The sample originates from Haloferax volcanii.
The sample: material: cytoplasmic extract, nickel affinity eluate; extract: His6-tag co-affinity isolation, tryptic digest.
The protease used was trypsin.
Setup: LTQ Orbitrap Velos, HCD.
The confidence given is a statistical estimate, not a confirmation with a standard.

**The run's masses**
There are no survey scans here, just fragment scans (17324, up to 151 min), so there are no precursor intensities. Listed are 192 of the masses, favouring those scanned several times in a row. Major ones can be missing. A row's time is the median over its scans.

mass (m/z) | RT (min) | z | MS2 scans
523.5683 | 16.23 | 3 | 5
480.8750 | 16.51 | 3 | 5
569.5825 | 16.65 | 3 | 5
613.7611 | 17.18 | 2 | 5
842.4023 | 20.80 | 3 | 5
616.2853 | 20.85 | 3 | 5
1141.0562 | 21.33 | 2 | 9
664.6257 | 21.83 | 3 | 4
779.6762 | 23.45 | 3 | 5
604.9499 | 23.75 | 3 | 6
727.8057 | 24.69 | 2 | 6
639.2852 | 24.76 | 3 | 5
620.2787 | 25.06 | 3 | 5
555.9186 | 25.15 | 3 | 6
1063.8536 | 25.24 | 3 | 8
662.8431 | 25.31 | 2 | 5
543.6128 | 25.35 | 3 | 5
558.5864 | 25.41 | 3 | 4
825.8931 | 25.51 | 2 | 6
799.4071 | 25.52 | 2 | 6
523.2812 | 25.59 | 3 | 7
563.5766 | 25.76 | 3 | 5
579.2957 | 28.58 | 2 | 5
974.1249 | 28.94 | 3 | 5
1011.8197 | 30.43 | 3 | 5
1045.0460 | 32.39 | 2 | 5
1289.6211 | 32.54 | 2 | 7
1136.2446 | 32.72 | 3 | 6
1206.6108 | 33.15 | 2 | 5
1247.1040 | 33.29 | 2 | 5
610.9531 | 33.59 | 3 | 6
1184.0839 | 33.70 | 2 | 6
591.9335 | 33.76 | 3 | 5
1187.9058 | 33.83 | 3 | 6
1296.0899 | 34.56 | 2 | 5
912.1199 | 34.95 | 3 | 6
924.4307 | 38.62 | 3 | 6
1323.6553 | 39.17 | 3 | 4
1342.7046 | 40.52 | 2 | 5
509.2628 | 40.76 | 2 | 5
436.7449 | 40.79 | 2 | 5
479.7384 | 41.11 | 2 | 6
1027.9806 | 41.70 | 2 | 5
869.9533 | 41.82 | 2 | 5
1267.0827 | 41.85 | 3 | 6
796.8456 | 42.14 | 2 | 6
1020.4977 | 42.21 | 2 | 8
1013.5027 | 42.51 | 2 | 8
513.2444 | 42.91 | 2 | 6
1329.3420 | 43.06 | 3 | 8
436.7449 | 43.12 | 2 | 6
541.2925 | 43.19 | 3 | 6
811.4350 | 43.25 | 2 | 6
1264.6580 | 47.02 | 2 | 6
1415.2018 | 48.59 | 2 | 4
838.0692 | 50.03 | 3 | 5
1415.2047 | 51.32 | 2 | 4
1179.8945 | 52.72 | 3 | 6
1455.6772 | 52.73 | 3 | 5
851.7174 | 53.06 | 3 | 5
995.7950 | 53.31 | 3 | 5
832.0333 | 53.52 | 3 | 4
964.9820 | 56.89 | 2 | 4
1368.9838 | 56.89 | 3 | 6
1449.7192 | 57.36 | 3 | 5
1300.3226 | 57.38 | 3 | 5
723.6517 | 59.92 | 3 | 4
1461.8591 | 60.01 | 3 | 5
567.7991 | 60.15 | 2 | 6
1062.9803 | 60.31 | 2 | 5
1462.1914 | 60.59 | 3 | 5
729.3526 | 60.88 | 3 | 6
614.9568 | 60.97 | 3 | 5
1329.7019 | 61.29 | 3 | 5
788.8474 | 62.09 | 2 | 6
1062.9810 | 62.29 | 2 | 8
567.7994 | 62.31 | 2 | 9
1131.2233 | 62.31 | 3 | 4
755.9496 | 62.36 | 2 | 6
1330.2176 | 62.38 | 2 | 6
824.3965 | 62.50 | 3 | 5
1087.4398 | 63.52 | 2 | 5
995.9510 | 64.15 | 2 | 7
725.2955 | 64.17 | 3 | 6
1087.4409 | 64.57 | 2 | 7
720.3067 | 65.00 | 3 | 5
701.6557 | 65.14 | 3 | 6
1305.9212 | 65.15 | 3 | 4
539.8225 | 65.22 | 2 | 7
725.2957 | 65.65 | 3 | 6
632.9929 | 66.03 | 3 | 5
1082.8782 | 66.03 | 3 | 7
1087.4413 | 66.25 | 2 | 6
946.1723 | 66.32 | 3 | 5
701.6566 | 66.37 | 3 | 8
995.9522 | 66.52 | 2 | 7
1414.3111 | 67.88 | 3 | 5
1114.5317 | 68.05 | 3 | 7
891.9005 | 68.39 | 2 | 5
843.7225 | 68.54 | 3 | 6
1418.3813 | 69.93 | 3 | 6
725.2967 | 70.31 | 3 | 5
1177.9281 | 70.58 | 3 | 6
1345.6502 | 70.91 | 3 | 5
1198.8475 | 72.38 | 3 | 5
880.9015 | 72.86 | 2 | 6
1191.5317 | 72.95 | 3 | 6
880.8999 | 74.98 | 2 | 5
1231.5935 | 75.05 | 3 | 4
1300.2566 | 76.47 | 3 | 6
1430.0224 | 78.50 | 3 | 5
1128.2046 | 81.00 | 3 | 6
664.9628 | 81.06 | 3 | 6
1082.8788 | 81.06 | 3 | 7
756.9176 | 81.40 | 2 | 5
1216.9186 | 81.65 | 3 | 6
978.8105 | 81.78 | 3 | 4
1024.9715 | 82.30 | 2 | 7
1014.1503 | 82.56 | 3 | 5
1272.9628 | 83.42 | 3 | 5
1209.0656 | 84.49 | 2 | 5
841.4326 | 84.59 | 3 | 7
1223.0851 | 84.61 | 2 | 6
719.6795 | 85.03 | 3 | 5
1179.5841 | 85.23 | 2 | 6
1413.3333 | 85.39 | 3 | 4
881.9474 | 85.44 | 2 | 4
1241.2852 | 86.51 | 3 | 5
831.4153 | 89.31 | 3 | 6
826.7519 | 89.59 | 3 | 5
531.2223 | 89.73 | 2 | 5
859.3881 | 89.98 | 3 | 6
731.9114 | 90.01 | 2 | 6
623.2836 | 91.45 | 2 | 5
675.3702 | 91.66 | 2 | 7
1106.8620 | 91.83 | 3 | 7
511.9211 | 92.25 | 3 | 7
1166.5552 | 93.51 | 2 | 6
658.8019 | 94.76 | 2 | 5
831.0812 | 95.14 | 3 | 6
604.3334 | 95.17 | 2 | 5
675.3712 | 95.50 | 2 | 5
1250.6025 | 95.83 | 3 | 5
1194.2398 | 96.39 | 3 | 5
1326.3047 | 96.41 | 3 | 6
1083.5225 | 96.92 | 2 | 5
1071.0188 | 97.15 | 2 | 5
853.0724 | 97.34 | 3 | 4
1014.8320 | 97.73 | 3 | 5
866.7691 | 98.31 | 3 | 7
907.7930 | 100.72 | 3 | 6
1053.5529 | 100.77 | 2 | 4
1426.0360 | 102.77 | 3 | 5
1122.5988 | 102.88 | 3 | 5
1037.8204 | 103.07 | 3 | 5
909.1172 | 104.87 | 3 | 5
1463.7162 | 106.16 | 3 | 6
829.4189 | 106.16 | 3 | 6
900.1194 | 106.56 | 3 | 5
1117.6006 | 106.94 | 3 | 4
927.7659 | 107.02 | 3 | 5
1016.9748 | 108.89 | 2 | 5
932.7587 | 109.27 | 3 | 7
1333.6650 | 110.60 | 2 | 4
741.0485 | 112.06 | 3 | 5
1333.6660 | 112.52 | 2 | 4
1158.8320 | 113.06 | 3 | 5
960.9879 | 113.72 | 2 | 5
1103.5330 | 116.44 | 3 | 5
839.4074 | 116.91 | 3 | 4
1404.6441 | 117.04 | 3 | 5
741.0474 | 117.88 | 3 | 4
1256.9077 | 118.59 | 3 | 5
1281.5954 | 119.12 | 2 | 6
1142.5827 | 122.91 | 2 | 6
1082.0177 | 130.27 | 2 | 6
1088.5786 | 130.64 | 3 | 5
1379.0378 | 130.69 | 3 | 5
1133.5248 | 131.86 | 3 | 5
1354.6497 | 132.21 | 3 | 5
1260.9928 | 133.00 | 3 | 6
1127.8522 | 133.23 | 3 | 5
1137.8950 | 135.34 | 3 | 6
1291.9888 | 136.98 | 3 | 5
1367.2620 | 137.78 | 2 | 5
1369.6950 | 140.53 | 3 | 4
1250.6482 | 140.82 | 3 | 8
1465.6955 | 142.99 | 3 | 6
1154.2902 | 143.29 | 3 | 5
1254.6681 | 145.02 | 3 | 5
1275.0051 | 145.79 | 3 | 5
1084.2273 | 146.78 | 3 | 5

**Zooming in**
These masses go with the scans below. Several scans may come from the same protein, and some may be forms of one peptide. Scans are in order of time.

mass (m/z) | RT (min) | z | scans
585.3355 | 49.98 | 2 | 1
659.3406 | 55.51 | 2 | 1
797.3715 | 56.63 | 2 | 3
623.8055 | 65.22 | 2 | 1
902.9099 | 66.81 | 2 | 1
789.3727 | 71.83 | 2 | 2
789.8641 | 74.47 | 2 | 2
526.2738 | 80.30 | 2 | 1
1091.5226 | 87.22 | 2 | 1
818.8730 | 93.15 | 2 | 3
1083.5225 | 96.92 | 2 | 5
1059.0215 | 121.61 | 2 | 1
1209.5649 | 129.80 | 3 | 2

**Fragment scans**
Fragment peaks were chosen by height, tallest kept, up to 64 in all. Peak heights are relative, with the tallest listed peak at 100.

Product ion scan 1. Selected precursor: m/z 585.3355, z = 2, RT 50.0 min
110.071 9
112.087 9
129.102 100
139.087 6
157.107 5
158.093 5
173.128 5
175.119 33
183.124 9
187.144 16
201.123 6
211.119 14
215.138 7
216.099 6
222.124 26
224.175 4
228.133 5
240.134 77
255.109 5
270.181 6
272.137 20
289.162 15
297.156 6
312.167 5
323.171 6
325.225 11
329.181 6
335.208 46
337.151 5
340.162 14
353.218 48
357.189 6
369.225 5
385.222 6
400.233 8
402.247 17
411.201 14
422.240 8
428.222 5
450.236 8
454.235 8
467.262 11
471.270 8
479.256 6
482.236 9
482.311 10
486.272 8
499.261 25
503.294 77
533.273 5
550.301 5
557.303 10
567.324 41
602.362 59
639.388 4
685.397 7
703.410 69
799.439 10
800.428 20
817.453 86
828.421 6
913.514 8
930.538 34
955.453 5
Candidate sequences:
- [Gln->pyro-Glu]-QKLNTVTLNR: 99%
Protein: ABC transporter substrate-binding protein (JK351_06255, A0A8T5C1Z5)
Peak annotations: {"112.087": "imm. R-17", "157.107": "y_1-18", "158.093": "y_1-17", "173.128": "internal TV-28", "175.119": "y_1", "187.144": "internal TL-28", "201.123": "internal TV", "215.138": "internal TL", "216.099": "internal NT", "222.124": "b_2-18", "228.133": "internal LN", "240.134": "b_2", "272.137": "y_2-17", "289.162": "y_2", "325.225": "a_3", "329.181": "internal LNT", "335.208": "b_3-18", "353.218": "b_3", "385.222": "y_3-17", "402.247": "y_3", "450.236": "b_4-17", "467.262": "b_4", "486.272": "y_4-17", "503.294": "y_4", "550.301": "b_5-18", "602.362": "y_5", "685.397": "y_6-18", "703.410": "y_6", "799.439": "y_7-18", "800.428": "y_7-17", "817.453": "y_7", "913.514": "y_8-17", "930.538": "y_8"}

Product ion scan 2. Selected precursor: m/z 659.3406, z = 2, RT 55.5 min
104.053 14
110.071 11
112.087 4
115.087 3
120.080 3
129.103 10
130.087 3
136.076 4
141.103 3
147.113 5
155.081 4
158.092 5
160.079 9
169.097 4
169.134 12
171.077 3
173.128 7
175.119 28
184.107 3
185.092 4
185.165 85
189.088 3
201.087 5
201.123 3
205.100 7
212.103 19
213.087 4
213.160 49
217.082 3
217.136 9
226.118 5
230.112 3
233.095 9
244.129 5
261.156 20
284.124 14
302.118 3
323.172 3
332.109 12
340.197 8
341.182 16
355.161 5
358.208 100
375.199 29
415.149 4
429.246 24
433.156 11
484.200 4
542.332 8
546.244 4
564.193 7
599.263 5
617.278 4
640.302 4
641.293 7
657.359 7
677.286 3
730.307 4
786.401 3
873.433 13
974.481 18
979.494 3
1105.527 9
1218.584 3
Candidate sequences:
- VLMTSEDLAPNK: 99%
Protein: DNA-directed RNA polymerase (FQA18_06735, A0A558GC96)
Peak annotations: {"104.053": "imm. M", "129.103": "y_1-18", "130.087": "y_1-17", "141.103": "internal AP-28", "147.113": "y_1", "169.097": "internal AP", "171.077": "internal TS-18", "184.107": "internal PN-28", "185.165": "a_2", "189.088": "internal TS", "205.100": "internal MT-28", "212.103": "internal PN", "213.160": "b_2", "217.082": "internal SE", "233.095": "internal MT", "244.129": "y_2-17", "261.156": "y_2", "332.109": "internal SED", "340.197": "y_3-18", "341.182": "y_3-17", "358.208": "y_3", "429.246": "y_4", "433.156": "internal TSED", "542.332": "y_5", "657.359": "y_6", "786.401": "y_7", "873.433": "y_8", "974.481": "y_9", "1105.527": "y_10"}

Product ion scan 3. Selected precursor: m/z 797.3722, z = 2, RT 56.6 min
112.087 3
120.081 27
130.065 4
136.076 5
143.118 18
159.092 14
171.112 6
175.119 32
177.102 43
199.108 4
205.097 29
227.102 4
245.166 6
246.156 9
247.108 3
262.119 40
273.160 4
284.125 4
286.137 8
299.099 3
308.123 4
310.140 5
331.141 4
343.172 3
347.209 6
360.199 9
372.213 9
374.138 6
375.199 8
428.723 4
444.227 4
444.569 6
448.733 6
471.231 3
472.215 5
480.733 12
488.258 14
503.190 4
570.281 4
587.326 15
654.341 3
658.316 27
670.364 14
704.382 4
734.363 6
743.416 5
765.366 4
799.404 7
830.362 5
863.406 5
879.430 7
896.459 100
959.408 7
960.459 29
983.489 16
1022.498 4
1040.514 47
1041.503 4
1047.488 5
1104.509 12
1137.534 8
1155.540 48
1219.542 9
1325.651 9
Candidate sequences:
- GFGLDGSPEM[Oxidation]VQNAR: 99%
Protein: Class I SAM-dependent methyltransferase (JK351_06460, A0A8T5C9S0)
Peak annotations: {"112.087": "imm. R-17", "120.081": "imm. F", "143.118": "internal GL-28", "171.112": "internal GL", "175.119": "y_1", "177.102": "a_2", "199.108": "internal PE-28", "205.097": "b_2", "227.102": "internal PE", "246.156": "y_2", "262.119": "b_3", "343.172": "y_3-17", "360.199": "y_3", "374.138": "internal PEM[Oxidation]", "448.733": "y_8-64(2+)", "471.231": "y_4-17", "472.215": "b_5-18", "480.733": "y_8(2+)", "488.258": "y_4", "587.326": "y_5", "670.364": "y_6-64", "734.363": "y_6", "765.366": "precursor-64(2+)", "799.404": "y_7-64", "863.406": "y_7", "896.459": "y_8-64", "960.459": "y_8", "983.489": "y_9-64", "1040.514": "y_10-64", "1047.488": "y_9", "1104.509": "y_10", "1155.540": "y_11-64", "1219.542": "y_11", "1325.651": "y_13-64"}

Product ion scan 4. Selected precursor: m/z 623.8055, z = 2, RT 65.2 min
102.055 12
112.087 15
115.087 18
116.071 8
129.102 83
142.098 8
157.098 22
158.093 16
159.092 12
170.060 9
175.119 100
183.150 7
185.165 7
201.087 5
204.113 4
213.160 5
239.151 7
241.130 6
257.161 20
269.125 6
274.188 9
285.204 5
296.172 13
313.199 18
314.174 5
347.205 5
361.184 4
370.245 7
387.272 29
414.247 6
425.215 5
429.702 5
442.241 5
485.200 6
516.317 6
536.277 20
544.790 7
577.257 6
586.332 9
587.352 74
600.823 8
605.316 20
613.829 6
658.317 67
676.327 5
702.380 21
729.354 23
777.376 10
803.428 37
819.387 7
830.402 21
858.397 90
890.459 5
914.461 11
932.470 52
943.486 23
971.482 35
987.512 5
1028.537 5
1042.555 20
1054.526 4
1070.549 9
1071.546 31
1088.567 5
Candidate sequences:
- WQIIEDDTAR: 75%
Protein: ABC transporter substrate-binding protein (JK351_06255, A0A8T5C1Z5), if the peptide is right
Peak annotations: {"102.055": "imm. E", "112.087": "imm. R-17", "158.093": "y_1-17", "159.092": "imm. W", "175.119": "y_1", "347.205": "y_3", "577.257": "y_5", "819.387": "y_7", "914.461": "y_8-18", "932.470": "y_8"}

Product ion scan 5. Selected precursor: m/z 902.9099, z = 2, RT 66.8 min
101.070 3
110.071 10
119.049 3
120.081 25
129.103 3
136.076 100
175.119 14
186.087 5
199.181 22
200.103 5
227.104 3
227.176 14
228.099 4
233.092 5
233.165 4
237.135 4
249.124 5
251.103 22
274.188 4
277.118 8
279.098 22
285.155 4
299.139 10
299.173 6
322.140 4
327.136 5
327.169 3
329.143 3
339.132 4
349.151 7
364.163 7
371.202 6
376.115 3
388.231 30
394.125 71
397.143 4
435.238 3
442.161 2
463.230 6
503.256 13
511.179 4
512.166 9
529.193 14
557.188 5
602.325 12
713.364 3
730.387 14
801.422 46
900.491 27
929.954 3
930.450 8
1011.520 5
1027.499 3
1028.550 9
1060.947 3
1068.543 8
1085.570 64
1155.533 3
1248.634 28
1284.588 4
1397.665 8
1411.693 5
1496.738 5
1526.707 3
Candidate sequences:
- YDDYYGQVAQVDNVR: 99%
Protein: ABC transporter substrate-binding protein (JK351_06255, A0A8T5C1Z5)
Peak annotations: {"101.070": "imm. Q", "136.076": "imm. Y", "175.119": "y_1", "186.087": "internal GQ", "200.103": "internal AQ", "251.103": "a_2", "274.188": "y_2", "279.098": "b_2", "285.155": "internal GQV", "299.139": "internal YY-28", "299.173": "internal QVA", "327.136": "internal YY", "329.143": "internal VDN", "349.151": "internal YGQ", "371.202": "y_3-17", "376.115": "b_3-18", "388.231": "y_3", "394.125": "b_3", "442.161": "internal DYY", "503.256": "y_4", "529.193": "a_4", "557.188": "b_4", "602.325": "y_5", "713.364": "y_6-17", "730.387": "y_6", "801.422": "y_7", "900.491": "y_8", "1011.520": "y_9-17", "1028.550": "y_9", "1068.543": "y_10-17", "1085.570": "y_10", "1248.634": "y_11", "1411.693": "y_12"}
Apparently also in the isolation window: LLFETGSVPEHVIEQHREEAEEK, 3+, precursor 902.78. Ions: b_2 227.176, y_9 1155.533, y_10 1284.588, y_11 1397.665, y_12 1496.738

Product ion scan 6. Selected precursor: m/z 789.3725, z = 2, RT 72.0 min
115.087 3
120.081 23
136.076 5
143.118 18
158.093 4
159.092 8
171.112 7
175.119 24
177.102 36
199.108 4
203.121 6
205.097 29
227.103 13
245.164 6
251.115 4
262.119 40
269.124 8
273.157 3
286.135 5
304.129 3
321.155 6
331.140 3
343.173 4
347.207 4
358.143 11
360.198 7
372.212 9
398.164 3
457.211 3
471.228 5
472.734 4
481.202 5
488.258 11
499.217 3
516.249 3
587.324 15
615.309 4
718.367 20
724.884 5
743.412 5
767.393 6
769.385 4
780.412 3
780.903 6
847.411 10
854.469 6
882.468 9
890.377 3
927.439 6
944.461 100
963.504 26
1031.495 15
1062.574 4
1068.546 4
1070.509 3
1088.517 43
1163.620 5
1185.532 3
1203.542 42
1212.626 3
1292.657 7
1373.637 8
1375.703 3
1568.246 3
Relative to scan 3, the neutral mass is about 16.00 Da lighter. Recurring here: scan 3's b_2, b_3, y_1, y_3, y_4 and y_5. Shifted by that mass, divided by the ion's charge: scan 3's y_6 to 718.367, y_7 to 847.411, y_8 to 944.461, y_8(2+) to 472.734, y_9 to 1031.495.
Candidate sequences:
- GFGLDGSPEMVQNAR: 99%
Protein: Class I SAM-dependent methyltransferase (JK351_06460, A0A8T5C9S0)
Peak annotations: {"120.081": "imm. F", "143.118": "internal GL-28", "158.093": "y_1-17", "171.112": "internal GL", "175.119": "y_1", "177.102": "a_2", "199.108": "internal PE-28", "205.097": "b_2", "227.103": "internal PE", "262.119": "b_3", "343.173": "y_3-17", "358.143": "internal PEM", "360.198": "y_3", "457.211": "internal PEMV", "471.228": "y_4-17", "472.734": "y_8(2+)", "488.258": "y_4", "516.249": "y_9(2+)", "587.324": "y_5", "718.367": "y_6", "847.411": "y_7", "927.439": "y_8-17", "944.461": "y_8", "1031.495": "y_9", "1070.509": "y_10-18", "1088.517": "y_10", "1185.532": "y_11-18", "1203.542": "y_11", "1373.637": "y_13"}

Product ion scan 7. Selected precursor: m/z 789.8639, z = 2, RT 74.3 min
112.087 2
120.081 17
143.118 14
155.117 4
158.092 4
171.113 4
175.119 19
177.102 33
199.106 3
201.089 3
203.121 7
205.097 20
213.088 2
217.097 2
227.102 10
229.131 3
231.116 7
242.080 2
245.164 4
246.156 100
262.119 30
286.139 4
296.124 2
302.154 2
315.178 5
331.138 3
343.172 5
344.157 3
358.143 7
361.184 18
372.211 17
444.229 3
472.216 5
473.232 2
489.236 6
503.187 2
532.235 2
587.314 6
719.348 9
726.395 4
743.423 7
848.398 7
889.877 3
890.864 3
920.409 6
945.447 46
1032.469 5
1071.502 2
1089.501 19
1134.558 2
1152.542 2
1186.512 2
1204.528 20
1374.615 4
Against scan 6, this peptide measures about 0.98 Da heavier. Shared peaks include scan 6's b_2, b_3 and y_1. Shifted by that mass: that scan's y_3 to 361.184, y_4 to 489.236, y_6 to 719.348, y_7 to 848.398, y_8 to 945.447.
Candidate sequences:
- GFGLDGSPEMVQN[Deamidated]AR: 99%
Protein: Class I SAM-dependent methyltransferase (JK351_06460, A0A8T5C9S0)
Peak annotations: {"112.087": "imm. R-17", "120.081": "imm. F", "143.118": "internal GL-28", "158.092": "y_1-17", "171.113": "internal GL", "175.119": "y_1", "177.102": "a_2", "199.106": "internal PE-28", "203.121": "internal MV-28", "205.097": "b_2", "227.102": "internal PE", "229.131": "y_2-17", "231.116": "internal MV", "246.156": "y_2", "262.119": "b_3", "286.139": "internal GLD", "343.172": "y_3-18", "344.157": "y_3-17", "358.143": "internal PEM", "361.184": "y_3", "472.216": "b_5-18", "473.232": "y_8(2+)", "489.236": "y_4", "719.348": "y_6", "848.398": "y_7", "945.447": "y_8", "1032.469": "y_9", "1089.501": "y_10", "1186.512": "y_11-18", "1204.528": "y_11"}

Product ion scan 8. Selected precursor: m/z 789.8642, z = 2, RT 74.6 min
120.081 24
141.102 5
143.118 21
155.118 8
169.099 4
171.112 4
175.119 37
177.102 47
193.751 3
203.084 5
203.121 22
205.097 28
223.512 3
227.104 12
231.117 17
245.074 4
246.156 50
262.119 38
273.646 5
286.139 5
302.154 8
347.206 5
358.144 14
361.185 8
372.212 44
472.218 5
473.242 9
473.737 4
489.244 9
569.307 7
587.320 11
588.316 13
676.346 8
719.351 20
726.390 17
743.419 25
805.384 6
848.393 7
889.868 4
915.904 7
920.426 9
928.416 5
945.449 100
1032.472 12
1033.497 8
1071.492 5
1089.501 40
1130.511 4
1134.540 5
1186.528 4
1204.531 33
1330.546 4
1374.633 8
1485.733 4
Same precursor as scan 7 and at about the same time. Recurring here: scan 7's y_3, y_4, y_6, y_7, y_8, y_9, y_10 and y_11.
Candidate sequences:
- GFGLDGSPEMVQN[Deamidated]AR: 99%
Protein: Class I SAM-dependent methyltransferase (JK351_06460, A0A8T5C9S0)
Peak annotations: {"120.081": "imm. F", "143.118": "internal GL-28", "171.112": "internal GL", "175.119": "y_1", "177.102": "a_2", "203.121": "internal MV-28", "205.097": "b_2", "227.104": "internal PE", "231.117": "internal MV", "246.156": "y_2", "262.119": "b_3", "286.139": "internal GLD", "358.144": "internal PEM", "361.185": "y_3", "472.218": "b_5-18", "489.244": "y_4", "588.316": "y_5", "719.351": "y_6", "848.393": "y_7", "928.416": "y_8-17", "945.449": "y_8", "1032.472": "y_9", "1071.492": "y_10-18", "1089.501": "y_10", "1204.531": "y_11", "1374.633": "y_13"}

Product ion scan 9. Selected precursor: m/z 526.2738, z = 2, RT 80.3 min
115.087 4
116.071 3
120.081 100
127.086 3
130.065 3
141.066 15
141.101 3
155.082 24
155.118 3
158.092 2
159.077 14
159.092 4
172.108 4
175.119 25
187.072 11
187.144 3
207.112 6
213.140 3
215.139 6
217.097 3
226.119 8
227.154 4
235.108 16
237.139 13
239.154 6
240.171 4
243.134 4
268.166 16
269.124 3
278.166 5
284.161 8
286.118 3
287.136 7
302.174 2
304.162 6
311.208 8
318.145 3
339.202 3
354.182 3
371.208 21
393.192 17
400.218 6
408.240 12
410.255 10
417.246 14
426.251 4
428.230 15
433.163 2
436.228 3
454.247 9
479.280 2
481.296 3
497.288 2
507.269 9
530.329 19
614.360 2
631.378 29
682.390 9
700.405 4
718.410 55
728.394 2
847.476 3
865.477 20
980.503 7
Candidate sequences:
- ADFSTLLER: 99%
Protein: ABC transporter substrate-binding protein (JK351_06255, A0A8T5C1Z5)
Peak annotations: {"120.081": "imm. F", "158.092": "y_1-17", "159.077": "a_2", "175.119": "y_1", "187.072": "b_2", "187.144": "internal TL-28", "207.112": "internal FS-28", "215.139": "internal TL", "217.097": "internal FS-18", "235.108": "internal FS", "243.134": "internal LE", "284.161": "internal STL-18", "287.136": "y_2-17", "302.174": "internal STL", "304.162": "y_2", "400.218": "y_3-17", "417.246": "y_3", "530.329": "y_4", "631.378": "y_5", "700.405": "y_6-18", "718.410": "y_6", "847.476": "y_7-18", "865.477": "y_7", "980.503": "y_8"}

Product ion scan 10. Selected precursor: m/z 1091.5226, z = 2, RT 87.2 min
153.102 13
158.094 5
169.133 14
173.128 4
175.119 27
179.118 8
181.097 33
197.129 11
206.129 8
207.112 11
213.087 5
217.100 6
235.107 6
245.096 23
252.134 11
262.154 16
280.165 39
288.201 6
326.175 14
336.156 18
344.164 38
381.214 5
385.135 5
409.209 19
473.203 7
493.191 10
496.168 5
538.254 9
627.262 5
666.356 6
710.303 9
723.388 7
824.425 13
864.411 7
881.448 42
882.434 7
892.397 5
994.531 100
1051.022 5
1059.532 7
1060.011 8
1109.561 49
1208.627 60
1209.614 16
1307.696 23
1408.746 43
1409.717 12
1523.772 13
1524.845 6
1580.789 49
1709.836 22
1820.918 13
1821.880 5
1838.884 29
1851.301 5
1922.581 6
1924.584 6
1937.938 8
Candidate sequences:
- M[Oxidation]PVEEGDTVVDLGTGSGYALR: 99%
Protein: Class I SAM-dependent methyltransferase (JK351_06460, A0A8T5C9S0)
Peak annotations: {"158.094": "y_1-17", "169.133": "internal PV-28", "175.119": "y_1", "181.097": "b_2-64", "197.129": "internal PV", "207.112": "internal YA-28", "217.100": "a_2", "235.107": "internal YA", "245.096": "b_2", "280.165": "b_3-64", "288.201": "y_2", "344.164": "b_3", "409.209": "b_4-64", "473.203": "b_4", "538.254": "b_5-64", "627.262": "internal PVEEGD", "666.356": "y_6", "710.303": "b_7-64", "824.425": "y_8", "881.448": "y_9", "994.531": "y_10", "1109.561": "y_11", "1208.627": "y_12", "1307.696": "y_13", "1408.746": "y_14", "1523.772": "y_15", "1580.789": "y_16", "1709.836": "y_17", "1838.884": "y_18", "1937.938": "y_19"}

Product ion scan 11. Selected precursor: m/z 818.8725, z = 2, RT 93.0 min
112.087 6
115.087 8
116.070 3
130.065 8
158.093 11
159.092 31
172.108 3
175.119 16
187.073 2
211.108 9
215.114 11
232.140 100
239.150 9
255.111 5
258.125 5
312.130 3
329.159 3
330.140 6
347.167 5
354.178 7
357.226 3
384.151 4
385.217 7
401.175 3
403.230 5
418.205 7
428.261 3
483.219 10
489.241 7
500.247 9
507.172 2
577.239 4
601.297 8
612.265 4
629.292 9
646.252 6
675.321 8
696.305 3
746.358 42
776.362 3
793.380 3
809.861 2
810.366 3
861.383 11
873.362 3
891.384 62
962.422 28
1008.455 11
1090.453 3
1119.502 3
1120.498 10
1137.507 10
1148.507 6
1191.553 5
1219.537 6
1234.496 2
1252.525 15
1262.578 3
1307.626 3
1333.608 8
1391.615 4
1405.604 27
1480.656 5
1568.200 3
Candidate sequences:
- [Acetyl]-SVRDEFDAWAADGR: 99%
Protein: Class I SAM-dependent methyltransferase (JK351_06460, A0A8T5C9S0)
Peak annotations: {"112.087": "imm. R-17", "158.093": "y_1-17", "159.092": "imm. W", "175.119": "y_1", "187.073": "internal DA", "211.108": "b_2-18", "215.114": "y_2-17", "232.140": "y_2", "258.125": "internal AW", "329.159": "y_3-18", "330.140": "y_3-17", "347.167": "y_3", "357.226": "a_3", "385.217": "b_3", "401.175": "y_4-17", "418.205": "y_4", "483.219": "b_4-17", "489.241": "y_5", "500.247": "b_4", "507.172": "internal DEFD", "601.297": "a_5", "612.265": "b_5-17", "629.292": "b_5", "675.321": "y_6", "696.305": "y_12-17(2+)", "746.358": "y_7", "776.362": "b_6", "809.861": "precursor-18(2+)", "810.366": "precursor-17(2+)", "861.383": "y_8", "891.384": "b_7", "962.422": "b_8", "1008.455": "y_9", "1137.507": "y_10", "1148.507": "b_9", "1219.537": "b_10", "1252.525": "y_11", "1405.604": "b_12"}

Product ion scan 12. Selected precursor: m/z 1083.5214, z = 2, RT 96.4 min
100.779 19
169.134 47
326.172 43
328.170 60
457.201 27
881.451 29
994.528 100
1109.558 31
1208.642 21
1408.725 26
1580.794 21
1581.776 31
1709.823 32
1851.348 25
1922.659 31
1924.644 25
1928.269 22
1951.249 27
Compared with scan 10, this peptide measures about 16.00 Da lighter. Recurring here: that scan's y_9, y_10, y_11, y_12, y_14, y_16 and y_17. Moved by the same mass: that scan's b_3 to 328.170.
Candidate sequences:
- MPVEEGDTVVDLGTGSGYALR: 90%
Protein: Class I SAM-dependent methyltransferase (JK351_06460, A0A8T5C9S0)
Peak annotations: {"326.172": "internal PVE", "328.170": "b_3", "881.451": "y_9", "994.528": "y_10", "1109.558": "y_11", "1208.642": "y_12", "1408.725": "y_14", "1580.794": "y_16", "1709.823": "y_17"}

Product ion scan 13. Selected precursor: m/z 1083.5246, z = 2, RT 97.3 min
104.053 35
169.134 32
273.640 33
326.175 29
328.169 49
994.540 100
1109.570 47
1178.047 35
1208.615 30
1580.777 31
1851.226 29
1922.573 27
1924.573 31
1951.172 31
The same precursor as scan 12. The peaks in common include scan 12's b_3, y_10, y_11, y_12 and y_16.
Candidate sequences:
- MPVEEGDTVVDLGTGSGYALR: 90%
Protein: Class I SAM-dependent methyltransferase (JK351_06460, A0A8T5C9S0)
Peak annotations: {"104.053": "imm. M", "328.169": "b_3", "994.540": "y_10", "1109.570": "y_11", "1208.615": "y_12", "1580.777": "y_16"}

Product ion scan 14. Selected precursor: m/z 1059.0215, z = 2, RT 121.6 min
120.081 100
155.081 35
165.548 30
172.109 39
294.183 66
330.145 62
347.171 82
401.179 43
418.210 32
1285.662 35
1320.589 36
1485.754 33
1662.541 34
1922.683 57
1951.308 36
Candidate sequences:
- QAFAYVLNQDQMVSEVFK: 60%
Protein: ABC transporter substrate-binding protein (JK351_06255, A0A8T5C1Z5), if the peptide is right
Peak annotations: {"120.081": "imm. F", "172.109": "a_2", "294.183": "y_2", "330.145": "b_3-17", "347.171": "b_3", "401.179": "b_4-17", "418.210": "b_4"}

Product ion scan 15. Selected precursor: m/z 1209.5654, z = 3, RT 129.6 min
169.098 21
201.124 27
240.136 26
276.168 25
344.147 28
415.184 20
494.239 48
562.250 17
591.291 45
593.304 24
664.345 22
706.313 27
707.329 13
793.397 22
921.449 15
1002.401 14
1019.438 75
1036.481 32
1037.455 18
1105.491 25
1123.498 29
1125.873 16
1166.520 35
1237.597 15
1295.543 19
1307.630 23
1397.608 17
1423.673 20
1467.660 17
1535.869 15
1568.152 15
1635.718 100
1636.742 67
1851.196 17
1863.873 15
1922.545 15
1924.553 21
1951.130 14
Candidate sequences:
- DAGLHVAEQDSIADLDIDIPAATEFPTDDWETR: 99%
Protein: Class I SAM-dependent methyltransferase (JK351_06460, A0A8T5C9S0)
Peak annotations: {"169.098": "internal PA", "201.124": "internal SI", "240.136": "internal PAA", "276.168": "y_2", "344.147": "internal DLD", "415.184": "internal ADLD", "494.239": "b_5", "562.250": "b_11(2+)", "591.291": "y_4", "593.304": "b_6", "664.345": "b_7", "706.313": "y_5", "793.397": "b_8", "921.449": "b_9", "1002.401": "y_8-17", "1019.438": "y_8", "1036.481": "b_10", "1037.455": "y_18-18(2+)", "1105.491": "b_11-18", "1123.498": "b_11", "1166.520": "y_9", "1295.543": "y_10", "1307.630": "b_13", "1467.660": "y_12", "1635.718": "y_14", "1863.873": "y_16"}

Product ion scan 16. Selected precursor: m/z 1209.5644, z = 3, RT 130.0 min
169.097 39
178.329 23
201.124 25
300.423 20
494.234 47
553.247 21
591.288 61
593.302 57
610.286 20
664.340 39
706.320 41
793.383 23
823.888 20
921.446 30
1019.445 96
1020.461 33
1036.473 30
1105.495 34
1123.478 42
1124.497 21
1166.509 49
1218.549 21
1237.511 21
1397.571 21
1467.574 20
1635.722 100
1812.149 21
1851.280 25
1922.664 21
The same precursor as scan 15 and at about the same time. Recurring here: scan 15's b_8, b_9, b_10, y_4, y_5, y_8, y_9 and y_14.
Candidate sequences:
- DAGLHVAEQDSIADLDIDIPAATEFPTDDWETR: 90%
Protein: Class I SAM-dependent methyltransferase (JK351_06460, A0A8T5C9S0)
Peak annotations: {"169.097": "internal PA", "201.124": "internal SI", "494.234": "b_5", "553.247": "b_11-18(2+)", "591.288": "y_4", "593.302": "b_6", "610.286": "b_12-17(2+)", "664.340": "b_7", "706.320": "y_5", "793.383": "b_8", "921.446": "b_9", "1019.445": "y_8", "1036.473": "b_10", "1105.495": "b_11-18", "1166.509": "y_9", "1635.722": "y_14"}

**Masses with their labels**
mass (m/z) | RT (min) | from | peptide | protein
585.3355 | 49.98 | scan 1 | [Gln->pyro-Glu]-QKLNTVTLNR | ABC transporter substrate-binding protein (A0A8T5C1Z5)
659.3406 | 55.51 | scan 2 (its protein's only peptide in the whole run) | VLMTSEDLAPNK | DNA-directed RNA polymerase (A0A558GC96) (rests on one peptide)
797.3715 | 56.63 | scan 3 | GFGLDGSPEM[Oxidation]VQNAR | Class I SAM-dependent methyltransferase (A0A8T5C9S0)
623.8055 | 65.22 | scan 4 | WQIIEDDTAR (uncertain) | ABC transporter substrate-binding protein (A0A8T5C1Z5), if the peptide is right
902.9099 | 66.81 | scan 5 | YDDYYGQVAQVDNVR | ABC transporter substrate-binding protein (A0A8T5C1Z5)
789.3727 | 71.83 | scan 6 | GFGLDGSPEMVQNAR | Class I SAM-dependent methyltransferase (A0A8T5C9S0)
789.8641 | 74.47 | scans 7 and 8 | GFGLDGSPEMVQN[Deamidated]AR | Class I SAM-dependent methyltransferase (A0A8T5C9S0)
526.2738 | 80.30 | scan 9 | ADFSTLLER | ABC transporter substrate-binding protein (A0A8T5C1Z5)
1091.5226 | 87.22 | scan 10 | M[Oxidation]PVEEGDTVVDLGTGSGYALR | Class I SAM-dependent methyltransferase (A0A8T5C9S0)
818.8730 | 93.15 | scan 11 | [Acetyl]-SVRDEFDAWAADGR | Class I SAM-dependent methyltransferase (A0A8T5C9S0)
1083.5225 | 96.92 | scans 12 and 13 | MPVEEGDTVVDLGTGSGYALR | Class I SAM-dependent methyltransferase (A0A8T5C9S0)
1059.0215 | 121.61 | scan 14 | QAFAYVLNQDQMVSEVFK (uncertain) | ABC transporter substrate-binding protein (A0A8T5C1Z5), if the peptide is right
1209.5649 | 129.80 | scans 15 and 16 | DAGLHVAEQDSIADLDIDIPAATEFPTDDWETR | Class I SAM-dependent methyltransferase (A0A8T5C9S0)

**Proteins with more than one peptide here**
- Scans 1, 5 and 9: 3 peptides of ABC transporter substrate-binding protein (JK351_06255, A0A8T5C1Z5). These scans cover residues 265-279, 472-480 and 603-612 of its 612 residues. Scans 4 and 14 may belong here too.
- Scans 3, 6, 7, 8, 10, 11, 12, 13, 15 and 16: 4 peptides of Class I SAM-dependent methyltransferase (JK351_06460, A0A8T5C9S0). These scans cover residues 2-15, 34-54, 65-79 and 174-206 of its 226 residues.